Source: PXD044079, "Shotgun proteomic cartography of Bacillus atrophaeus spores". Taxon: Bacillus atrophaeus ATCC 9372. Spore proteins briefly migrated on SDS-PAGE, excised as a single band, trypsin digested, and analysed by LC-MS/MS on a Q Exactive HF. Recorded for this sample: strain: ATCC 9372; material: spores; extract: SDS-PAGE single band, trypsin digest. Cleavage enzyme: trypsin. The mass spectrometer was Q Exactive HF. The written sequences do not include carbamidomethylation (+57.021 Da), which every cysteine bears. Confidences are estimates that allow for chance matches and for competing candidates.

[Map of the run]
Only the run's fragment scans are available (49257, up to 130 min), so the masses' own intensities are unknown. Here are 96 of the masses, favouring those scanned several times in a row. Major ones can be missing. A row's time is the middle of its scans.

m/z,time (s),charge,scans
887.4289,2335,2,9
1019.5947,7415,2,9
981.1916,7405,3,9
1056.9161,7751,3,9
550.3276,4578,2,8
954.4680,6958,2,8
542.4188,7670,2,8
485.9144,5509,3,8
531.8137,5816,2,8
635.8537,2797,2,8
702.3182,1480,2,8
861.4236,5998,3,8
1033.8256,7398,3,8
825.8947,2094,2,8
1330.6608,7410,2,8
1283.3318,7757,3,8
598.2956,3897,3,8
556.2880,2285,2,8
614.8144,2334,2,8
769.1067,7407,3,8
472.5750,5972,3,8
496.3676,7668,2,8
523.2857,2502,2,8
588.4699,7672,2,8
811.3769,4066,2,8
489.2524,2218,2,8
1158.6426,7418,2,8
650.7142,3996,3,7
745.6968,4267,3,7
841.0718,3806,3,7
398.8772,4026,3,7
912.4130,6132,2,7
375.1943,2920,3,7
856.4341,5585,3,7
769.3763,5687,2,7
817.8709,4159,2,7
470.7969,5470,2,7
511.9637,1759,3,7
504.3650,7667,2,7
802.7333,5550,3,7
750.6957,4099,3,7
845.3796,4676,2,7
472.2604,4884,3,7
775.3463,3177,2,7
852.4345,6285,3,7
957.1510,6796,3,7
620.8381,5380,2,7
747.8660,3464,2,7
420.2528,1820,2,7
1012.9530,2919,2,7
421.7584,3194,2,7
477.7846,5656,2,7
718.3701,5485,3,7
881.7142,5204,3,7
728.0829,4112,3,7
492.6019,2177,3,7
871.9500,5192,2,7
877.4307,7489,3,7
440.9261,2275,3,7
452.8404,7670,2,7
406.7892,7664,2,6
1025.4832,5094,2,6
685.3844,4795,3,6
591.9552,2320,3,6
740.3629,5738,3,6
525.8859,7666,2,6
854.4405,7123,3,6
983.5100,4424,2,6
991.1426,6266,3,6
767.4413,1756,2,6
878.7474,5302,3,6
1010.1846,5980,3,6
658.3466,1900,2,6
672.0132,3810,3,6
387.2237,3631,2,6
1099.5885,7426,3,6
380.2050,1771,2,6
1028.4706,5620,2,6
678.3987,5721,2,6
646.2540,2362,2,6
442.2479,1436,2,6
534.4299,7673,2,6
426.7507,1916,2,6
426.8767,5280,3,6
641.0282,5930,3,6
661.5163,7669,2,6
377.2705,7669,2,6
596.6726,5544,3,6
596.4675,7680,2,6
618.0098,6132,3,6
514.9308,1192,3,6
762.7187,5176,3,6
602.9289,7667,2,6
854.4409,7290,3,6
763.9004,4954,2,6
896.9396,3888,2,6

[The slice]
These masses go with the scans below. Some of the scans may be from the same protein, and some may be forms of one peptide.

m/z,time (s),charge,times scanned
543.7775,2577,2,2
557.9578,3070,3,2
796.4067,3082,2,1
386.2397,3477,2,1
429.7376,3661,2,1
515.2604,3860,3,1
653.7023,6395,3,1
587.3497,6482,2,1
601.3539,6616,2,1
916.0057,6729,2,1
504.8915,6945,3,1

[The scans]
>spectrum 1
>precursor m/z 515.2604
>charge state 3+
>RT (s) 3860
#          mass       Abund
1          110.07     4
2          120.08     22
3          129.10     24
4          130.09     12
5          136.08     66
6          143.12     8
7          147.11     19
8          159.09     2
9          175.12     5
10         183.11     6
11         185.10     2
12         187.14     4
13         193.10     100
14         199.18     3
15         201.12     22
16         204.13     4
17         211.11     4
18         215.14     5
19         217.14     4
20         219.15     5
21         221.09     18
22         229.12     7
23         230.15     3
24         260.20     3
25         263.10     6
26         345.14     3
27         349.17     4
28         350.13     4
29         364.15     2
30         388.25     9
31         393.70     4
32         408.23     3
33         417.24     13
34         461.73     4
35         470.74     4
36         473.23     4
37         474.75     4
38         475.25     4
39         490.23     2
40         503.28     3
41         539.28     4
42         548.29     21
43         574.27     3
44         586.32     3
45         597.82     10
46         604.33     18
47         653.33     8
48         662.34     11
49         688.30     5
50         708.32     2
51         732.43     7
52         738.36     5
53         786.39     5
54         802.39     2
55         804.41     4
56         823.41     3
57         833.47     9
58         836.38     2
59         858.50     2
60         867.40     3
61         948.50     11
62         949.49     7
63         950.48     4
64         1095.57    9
ID: GYEVFDTKTDGAIK
Confidence in the match: very high, 99%
Interpreted peaks:
ion	m/z
a2	193.10
imm(Y)	136.08
y1-H2O	129.10
imm(F)	120.08
int EV-CO	201.12
y10^2+	548.29
y1	147.11
b2	221.09
y6	604.33
y8^2+	417.24
y1-NH3	130.09
y9	948.50
y12^2+	662.34
y11^2+	597.82
y10	1095.57
y8	833.47
y4	388.25
y12-H2O^2+	653.33
y7	732.43
int EV	229.12
int FD	263.10
y10-H2O^2+	539.28
int EV-H2O	211.11
b3	350.13
y9^2+ M+1	475.25
y9^2+	474.75
y8-H2O^2+	408.23
int TK	230.15
y2	260.20
y6-H2O	586.32
int TDGA	345.14
y5	503.28
int FDT	364.15

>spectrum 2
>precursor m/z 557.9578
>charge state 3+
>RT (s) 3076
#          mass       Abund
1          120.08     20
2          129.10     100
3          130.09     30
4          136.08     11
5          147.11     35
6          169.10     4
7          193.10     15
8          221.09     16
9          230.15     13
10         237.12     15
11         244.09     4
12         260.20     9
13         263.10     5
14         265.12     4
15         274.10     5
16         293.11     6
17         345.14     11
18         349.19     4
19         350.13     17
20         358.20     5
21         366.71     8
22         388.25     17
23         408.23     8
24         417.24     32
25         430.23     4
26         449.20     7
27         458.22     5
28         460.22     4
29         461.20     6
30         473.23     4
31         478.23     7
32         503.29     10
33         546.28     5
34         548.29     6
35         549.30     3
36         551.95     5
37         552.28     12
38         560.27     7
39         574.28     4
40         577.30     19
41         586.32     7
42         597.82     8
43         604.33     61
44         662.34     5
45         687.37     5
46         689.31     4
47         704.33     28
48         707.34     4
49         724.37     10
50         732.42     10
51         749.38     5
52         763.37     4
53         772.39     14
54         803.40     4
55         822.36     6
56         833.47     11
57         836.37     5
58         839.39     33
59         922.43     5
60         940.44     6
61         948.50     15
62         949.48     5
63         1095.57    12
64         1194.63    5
Compared with scan 1, this peptide measures about 128.09 Da heavier. The peaks in common include scan 1's y7, y8, y8^2+, y9, y10, y10^2+, y11^2+ and y12^2+. Shifted by that mass: that scan's b2 to 349.19 (b3 here), b3 to 478.23 (b4 here).
ID: KGYEVFDTKTDGAIK
Confidence in the match: very high, 99%
Interpreted peaks:
ion	m/z
y1-H2O	129.10
y6	604.33
y1	147.11
b7	839.39
y8^2+	417.24
y1-NH3	130.09
imm(F)	120.08
b5	577.30
y4	388.25
int GYE	350.13
int GY	221.09
y9	948.50
int GY-CO	193.10
y14^2+	772.39
int TK	230.15
prec-NH3^3+	552.28
y10	1095.57
y8	833.47
int TDGA	345.14
imm(Y)	136.08
y7	732.42
y5	503.29
b6	724.37
y2	260.20
y8-H2O^2+	408.23
y7^2+	366.71
y11^2+	597.82
b4	478.23
int GYEV	449.20
b5-NH3	560.27
y6-H2O	586.32
b4-NH3	461.20
b8	940.44
y10^2+	548.29
int YE	293.11
b7-NH3	822.36
y7-NH3^2+	358.20
int TDG	274.10
y11	1194.63
b8-H2O	922.43
int FD	263.10
prec-H2O^3+	551.95
y12^2+	662.34
int DGA	244.09
b4-H2O	460.22
b2-NH3	169.10
b6-NH3	707.34
b3	349.19
int YE-CO	265.12
b14^2+	763.37
a5	549.30

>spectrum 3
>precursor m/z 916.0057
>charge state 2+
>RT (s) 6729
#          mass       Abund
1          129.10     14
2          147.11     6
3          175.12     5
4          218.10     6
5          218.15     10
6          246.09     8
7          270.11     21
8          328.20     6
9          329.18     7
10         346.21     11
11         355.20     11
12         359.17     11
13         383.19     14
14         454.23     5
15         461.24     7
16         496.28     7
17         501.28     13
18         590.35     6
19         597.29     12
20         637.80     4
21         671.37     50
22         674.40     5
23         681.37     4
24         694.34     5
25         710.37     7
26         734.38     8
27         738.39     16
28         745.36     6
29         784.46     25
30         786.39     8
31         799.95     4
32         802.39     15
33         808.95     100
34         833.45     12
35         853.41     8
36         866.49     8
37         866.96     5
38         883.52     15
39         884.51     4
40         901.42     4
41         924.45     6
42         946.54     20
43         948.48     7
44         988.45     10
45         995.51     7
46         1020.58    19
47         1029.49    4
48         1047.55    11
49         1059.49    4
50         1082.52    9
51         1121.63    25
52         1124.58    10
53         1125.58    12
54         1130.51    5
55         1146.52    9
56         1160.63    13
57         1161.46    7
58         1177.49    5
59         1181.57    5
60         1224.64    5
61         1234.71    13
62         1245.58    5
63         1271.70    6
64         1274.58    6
ID: VDPGDIITHVLPLDQAK
Confidence in the match: very high, 99%
Interpreted peaks:
ion	m/z
y15^2+	808.95
y6	671.37
y10	1121.63
y7	784.46
int DPG	270.11
y9	1020.58
y8	883.52
int PGDI	383.19
y1-H2O	129.10
b11	1160.63
y11	1234.71
b6	597.29
b10	1047.55
y3	346.21
y2	218.15
y8-NH3	866.49
int PGDII	496.28
b9	948.48
y3-NH3	329.18
b7	710.37
y4	461.24
y1	147.11
y3-H2O	328.20
int PLDQ	454.23
y15-H2O^2+	799.95

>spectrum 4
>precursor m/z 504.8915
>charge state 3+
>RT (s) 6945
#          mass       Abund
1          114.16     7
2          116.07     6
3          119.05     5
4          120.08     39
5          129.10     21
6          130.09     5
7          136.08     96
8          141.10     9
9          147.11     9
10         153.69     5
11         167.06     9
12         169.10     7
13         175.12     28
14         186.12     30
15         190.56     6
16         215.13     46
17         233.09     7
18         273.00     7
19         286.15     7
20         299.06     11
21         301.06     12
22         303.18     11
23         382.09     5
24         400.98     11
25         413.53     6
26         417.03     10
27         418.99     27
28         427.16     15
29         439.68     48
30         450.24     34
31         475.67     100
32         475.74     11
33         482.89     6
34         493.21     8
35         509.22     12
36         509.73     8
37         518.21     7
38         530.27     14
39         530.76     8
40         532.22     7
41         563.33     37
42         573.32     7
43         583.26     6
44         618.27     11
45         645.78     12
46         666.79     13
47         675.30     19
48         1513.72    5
ID: YNAFPFGDIFQR with a calcium ion in place of two protons (+37.947 Da) (unlocalised)
Confidence in the match: high, 90%
Interpreted peaks:
ion	m/z
imm(Y)	136.08
imm(F)	120.08
y4	563.33
y3	450.24
y1	175.12
y11^2+	675.30
y11-NH3^2+	666.79
y8^2+	509.22
y2	303.18
y10^2+	618.27
y2-NH3	286.15

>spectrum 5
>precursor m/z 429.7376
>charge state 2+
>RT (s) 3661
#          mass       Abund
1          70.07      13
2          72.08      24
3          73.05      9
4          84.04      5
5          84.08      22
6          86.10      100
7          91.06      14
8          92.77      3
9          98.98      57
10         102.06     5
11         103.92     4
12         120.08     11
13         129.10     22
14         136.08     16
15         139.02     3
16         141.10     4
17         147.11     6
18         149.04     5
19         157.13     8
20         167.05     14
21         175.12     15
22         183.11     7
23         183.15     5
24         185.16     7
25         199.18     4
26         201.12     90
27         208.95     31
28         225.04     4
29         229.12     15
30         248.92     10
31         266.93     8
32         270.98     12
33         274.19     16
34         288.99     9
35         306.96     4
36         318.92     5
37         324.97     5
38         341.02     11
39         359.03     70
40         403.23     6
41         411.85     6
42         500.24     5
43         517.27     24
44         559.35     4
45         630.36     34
ID: DIINEVR
Confidence in the match: high, 95%
Interpreted peaks:
ion	m/z
imm(L/I)	86.10
a2	201.12
y5	630.36
imm(V)	72.08
y4	517.27
y2	274.19
b2	229.12
y1	175.12
y3	403.23
imm(E-H2O)	84.04
imm(E)	102.06
y4-NH3	500.24

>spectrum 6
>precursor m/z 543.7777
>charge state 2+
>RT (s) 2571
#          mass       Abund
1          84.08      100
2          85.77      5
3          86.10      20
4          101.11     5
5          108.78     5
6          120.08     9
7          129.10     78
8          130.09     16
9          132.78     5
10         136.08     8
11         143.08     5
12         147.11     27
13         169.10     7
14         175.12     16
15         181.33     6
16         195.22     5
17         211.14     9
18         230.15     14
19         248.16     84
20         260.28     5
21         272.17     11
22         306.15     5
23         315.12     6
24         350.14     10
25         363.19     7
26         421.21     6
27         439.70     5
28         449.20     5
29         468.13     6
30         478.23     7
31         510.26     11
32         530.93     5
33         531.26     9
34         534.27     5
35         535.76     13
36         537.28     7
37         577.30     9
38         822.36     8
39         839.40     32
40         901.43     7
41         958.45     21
Relative to scan 2, the neutral mass is about 585.31 Da lighter. Shared peaks include scan 2's b4, b5, b7 and y1. Shifted by that mass: that scan's y8 to 248.16 (y2 here), y9 to 363.19 (y3 here), y10 to 510.26 (y4 here).
ID: KGYEVFDTK
Confidence in the match: very high, 99%
Interpreted peaks:
ion	m/z
imm(K-NH3)	84.08
y2	248.16
y1-H2O	129.10
b7	839.40
y1	147.11
y8	958.45
y1-NH3	130.09
y2-H2O	230.15
y4	510.26
int GYE	350.14
imm(F)	120.08
b5	577.30
imm(Y)	136.08
b7-NH3	822.36
b2-NH3	169.10
y7	901.43
b4	478.23
y3	363.19
a1	101.11

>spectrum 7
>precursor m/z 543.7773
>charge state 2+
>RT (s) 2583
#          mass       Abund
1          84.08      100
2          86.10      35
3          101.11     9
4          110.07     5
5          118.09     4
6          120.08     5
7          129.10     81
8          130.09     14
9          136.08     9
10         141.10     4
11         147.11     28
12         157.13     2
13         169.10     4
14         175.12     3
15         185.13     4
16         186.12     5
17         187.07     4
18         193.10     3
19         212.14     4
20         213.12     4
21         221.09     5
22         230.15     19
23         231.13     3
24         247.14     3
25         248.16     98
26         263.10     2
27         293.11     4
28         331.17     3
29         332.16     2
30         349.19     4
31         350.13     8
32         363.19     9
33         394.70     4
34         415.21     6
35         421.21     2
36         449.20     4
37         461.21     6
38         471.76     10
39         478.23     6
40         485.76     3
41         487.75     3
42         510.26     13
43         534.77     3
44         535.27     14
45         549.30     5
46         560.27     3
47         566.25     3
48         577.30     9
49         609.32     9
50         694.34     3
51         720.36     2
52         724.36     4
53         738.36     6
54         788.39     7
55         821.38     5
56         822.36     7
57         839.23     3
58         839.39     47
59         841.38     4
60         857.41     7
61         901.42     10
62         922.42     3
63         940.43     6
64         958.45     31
Same precursor as scan 6 and at about the same time. Shared peaks include scan 6's b5, b7, y1, y2, y3, y4, y7 and y8.
ID: KGYEVFDTK
Confidence in the match: very high, 99%
Interpreted peaks:
ion	m/z
imm(K-NH3)	84.08
y2	248.16
y1-H2O	129.10
b7	839.39
y8	958.45
y1	147.11
y2-H2O	230.15
y1-NH3	130.09
prec-NH3^2+	535.27
y4	510.26
y7	901.42
y3	363.19
a1	101.11
y5	609.32
b5	577.30
imm(Y)	136.08
int GYE	350.13
b7-NH3	822.36
b8	940.43
b4	478.23
y6	738.36
b4-NH3	461.21
b2	186.12
b7-H2O	821.38
imm(F)	120.08
int GY	221.09
a5	549.30
b2-NH3	169.10
int GYEV	449.20
b6	724.36
int YE	293.11
b3	349.19
b3-H2O	331.17
int GY-CO	193.10
y2-NH3	231.13
int VF	247.14
b5-NH3	560.27
prec-H2O^2+	534.77
b8-H2O	922.42
y6-H2O	720.36
b3-NH3	332.16
int FD	263.10

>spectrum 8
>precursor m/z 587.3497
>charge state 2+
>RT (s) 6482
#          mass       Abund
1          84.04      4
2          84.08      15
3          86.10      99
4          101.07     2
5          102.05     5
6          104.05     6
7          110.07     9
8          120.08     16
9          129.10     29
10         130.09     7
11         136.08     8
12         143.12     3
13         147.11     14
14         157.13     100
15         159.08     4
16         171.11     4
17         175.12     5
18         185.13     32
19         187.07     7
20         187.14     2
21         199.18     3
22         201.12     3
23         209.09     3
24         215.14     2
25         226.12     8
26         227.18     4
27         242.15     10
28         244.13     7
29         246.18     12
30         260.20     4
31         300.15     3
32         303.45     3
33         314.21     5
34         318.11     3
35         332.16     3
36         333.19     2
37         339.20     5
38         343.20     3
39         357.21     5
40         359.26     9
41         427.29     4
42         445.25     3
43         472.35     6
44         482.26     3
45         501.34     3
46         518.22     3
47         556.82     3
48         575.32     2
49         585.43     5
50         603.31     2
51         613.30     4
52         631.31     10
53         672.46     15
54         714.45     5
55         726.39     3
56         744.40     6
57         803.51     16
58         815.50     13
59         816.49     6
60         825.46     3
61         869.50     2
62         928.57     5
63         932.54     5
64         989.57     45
ID: ALGEMSLLIVK
Confidence in the match: very high, 99%
Interpreted peaks:
ion	m/z
a2	157.13
imm(L/I)	86.10
y9	989.57
b2	185.13
y1-H2O	129.10
y7	803.51
imm(K-NH3)	84.08
y6	672.46
y1	147.11
y2	246.18
b3	242.15
y3	359.26
int GE	187.07
y1-NH3	130.09
imm(M)	104.05
y4	472.35
int SLL	314.21
imm(E)	102.05
y8	932.54
y5	585.43
imm(E-H2O)	84.04
int LG	171.11
int GE-CO	159.08
int SLLI	427.29
int LL	227.18
int MSL	332.16
int LGE	300.15
int LG-CO	143.12
int GEM	318.11
int LL-CO	199.18
int MSLL	445.25
int SL	201.12

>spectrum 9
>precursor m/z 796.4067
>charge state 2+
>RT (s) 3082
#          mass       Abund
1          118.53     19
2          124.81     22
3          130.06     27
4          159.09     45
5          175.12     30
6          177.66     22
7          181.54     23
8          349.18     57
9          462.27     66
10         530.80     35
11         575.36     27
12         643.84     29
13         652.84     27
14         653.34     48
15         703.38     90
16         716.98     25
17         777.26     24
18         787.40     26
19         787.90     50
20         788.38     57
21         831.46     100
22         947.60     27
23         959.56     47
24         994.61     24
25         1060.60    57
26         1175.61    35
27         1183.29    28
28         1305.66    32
ID: WTEDTKQQILSSR
Confidence in the match: very high, 99%
Interpreted peaks:
ion	m/z
y7	831.46
y4	462.27
y9	1060.60
y3	349.18
prec-NH3^2+	787.90
y8	959.56
imm(W)	159.09
y10	1175.61
y9^2+	530.80
y1	175.12
y11-H2O^2+	643.84
y11^2+	652.84
y5	575.36
prec-H2O^2+	787.40

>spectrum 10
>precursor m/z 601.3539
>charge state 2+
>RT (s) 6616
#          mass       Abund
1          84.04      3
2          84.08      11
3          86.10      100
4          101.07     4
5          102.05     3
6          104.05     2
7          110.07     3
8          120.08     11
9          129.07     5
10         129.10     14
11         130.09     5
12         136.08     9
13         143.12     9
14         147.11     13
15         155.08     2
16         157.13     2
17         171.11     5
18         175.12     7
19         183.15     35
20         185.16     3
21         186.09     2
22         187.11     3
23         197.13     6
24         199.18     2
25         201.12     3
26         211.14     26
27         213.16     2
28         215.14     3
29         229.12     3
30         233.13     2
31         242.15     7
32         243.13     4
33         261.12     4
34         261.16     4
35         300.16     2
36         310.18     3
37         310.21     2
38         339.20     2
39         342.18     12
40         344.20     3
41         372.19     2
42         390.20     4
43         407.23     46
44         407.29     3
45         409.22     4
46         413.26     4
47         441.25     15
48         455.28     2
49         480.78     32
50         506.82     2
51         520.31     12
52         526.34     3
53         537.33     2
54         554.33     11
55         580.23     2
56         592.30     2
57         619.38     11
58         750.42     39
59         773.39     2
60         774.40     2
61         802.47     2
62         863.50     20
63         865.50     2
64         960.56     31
ID: GALPLMVLPYK
Confidence in the match: very high, 99%
Interpreted peaks:
ion	m/z
imm(L/I)	86.10
y3	407.23
y6	750.42
int LP-CO	183.15
y8^2+	480.78
y8	960.56
int LP	211.14
y7	863.50
int PLMV	441.25
y1-H2O	129.10
y1	147.11
y4	520.31
int PLM	342.18
imm(K-NH3)	84.08
int PLMVL	554.33
y5	619.38
imm(Y)	136.08
b3	242.15
y1-NH3	130.09
b2	129.07
y3-NH3	390.20
int PY	261.12
a2	101.07
int LMV	344.20
y2	310.18
int VL-CO	185.16
int PY-CO	233.13
int VLP	310.21
b4	339.20
imm(M)	104.05
int VL	213.16
y9^2+	537.33

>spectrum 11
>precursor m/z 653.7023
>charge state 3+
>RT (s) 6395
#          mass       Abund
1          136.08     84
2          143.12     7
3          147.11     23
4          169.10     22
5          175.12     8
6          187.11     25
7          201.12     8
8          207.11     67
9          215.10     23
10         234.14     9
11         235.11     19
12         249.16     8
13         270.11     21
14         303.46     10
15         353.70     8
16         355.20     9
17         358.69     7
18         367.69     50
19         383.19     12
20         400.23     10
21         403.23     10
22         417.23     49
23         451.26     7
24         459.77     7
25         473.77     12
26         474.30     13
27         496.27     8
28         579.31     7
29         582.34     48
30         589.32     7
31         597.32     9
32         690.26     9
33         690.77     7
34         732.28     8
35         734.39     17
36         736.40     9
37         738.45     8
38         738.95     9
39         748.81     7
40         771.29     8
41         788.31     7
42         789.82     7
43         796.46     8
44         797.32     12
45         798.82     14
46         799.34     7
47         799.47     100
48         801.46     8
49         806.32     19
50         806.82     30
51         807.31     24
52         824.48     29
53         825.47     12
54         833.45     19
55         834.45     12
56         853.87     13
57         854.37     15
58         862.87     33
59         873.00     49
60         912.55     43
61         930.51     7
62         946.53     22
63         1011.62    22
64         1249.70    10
Against scan 3, the neutral mass is about 128.09 Da heavier. Recurring here: that scan's y1. Shifted by that mass: scan 3's y3 to 474.30 (y4 here), y4 to 589.32 (y5 here), y6 to 799.47 (y7 here), y7 to 912.55 (y8 here), y8 to 1011.62 (y9 here).
ID: VDPGDIITHVLPLDQAKK
Confidence in the match: very high, 99%
Interpreted peaks:
ion	m/z
y7	799.47
y16^2+	873.00
y16^3+	582.34
y8	912.55
y15^2+	824.48
a2	187.11
y1	147.11
b2	215.10
y9	1011.62
int DPG	270.11
b14-H2O^2+	734.39
y4	474.30
b16-NH3^2+	834.45
int PGDI	383.19
y7^2+	400.23
int PGDIIT	597.32
y13^2+ M+1	738.95
y13^2+	738.45
y17^2+	930.51
y5	589.32
int ITHV	451.26

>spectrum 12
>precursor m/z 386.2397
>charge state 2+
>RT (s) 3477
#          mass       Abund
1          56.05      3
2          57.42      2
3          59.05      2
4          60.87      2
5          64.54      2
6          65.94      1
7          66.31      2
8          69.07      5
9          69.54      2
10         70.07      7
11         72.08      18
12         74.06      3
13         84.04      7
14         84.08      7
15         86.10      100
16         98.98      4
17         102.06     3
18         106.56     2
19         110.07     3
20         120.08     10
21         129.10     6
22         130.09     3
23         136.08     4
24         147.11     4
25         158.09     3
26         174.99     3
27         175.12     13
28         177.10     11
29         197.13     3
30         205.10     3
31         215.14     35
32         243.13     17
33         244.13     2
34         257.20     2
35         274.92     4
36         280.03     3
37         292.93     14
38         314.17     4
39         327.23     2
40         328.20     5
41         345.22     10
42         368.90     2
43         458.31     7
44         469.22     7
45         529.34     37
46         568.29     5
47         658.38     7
ID: IEALGIR
Confidence in the match: very high, 99%
Interpreted peaks:
ion	m/z
imm(L/I)	86.10
y5	529.34
a2	215.14
b2	243.13
y1	175.12
y3	345.22
imm(E-H2O)	84.04
y4	458.31
y6	658.38
y3-NH3	328.20
b3	314.17
imm(E)	102.06
y1-NH3	158.09

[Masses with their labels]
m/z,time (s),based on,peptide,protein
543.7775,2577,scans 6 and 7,KGYEVFDTK,Probable NAD alcohol dehydrogenase (A0ABN3Z5W8)
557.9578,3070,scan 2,KGYEVFDTKTDGAIK,Probable NAD alcohol dehydrogenase (A0ABN3Z5W8)
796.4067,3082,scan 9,WTEDTKQQILSSR,Nucleotide binding protein (A0ABM5LU66)
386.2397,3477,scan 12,IEALGIR,Nucleotide binding protein (A0ABM5LU66)
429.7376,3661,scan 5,DIINEVR,thiM
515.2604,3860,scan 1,GYEVFDTKTDGAIK,Probable NAD alcohol dehydrogenase (A0ABN3Z5W8)
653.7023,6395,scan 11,VDPGDIITHVLPLDQAKK,Probable NAD alcohol dehydrogenase (A0ABN3Z5W8)
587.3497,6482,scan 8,ALGEMSLLIVK,Nucleotide binding protein (A0ABM5LU66)
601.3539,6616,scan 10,GALPLMVLPYK,Nucleotide binding protein (A0ABM5LU66)
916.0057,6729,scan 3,VDPGDIITHVLPLDQAK,Probable NAD alcohol dehydrogenase (A0ABN3Z5W8)
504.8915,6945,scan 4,YNAFPFGDIFQR with a calcium ion in place of two protons (+37.947 Da) (unlocalised),Probable NAD alcohol dehydrogenase (A0ABN3Z5W8)

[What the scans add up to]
- Scans 1, 2, 3, 4, 6, 7 and 11: 6 peptides of Probable NAD alcohol dehydrogenase (BATR1942_01965, A0ABN3Z5W8). These scans cover residues 304-315 and 342-373 of its 378 residues.
- Scans 8, 9, 10 and 12: 4 peptides of Nucleotide binding protein (BATR1942_01820, A0ABM5LU66). These scans cover residues 76-88, 152-158, 172-182 and 258-268 of its 303 residues.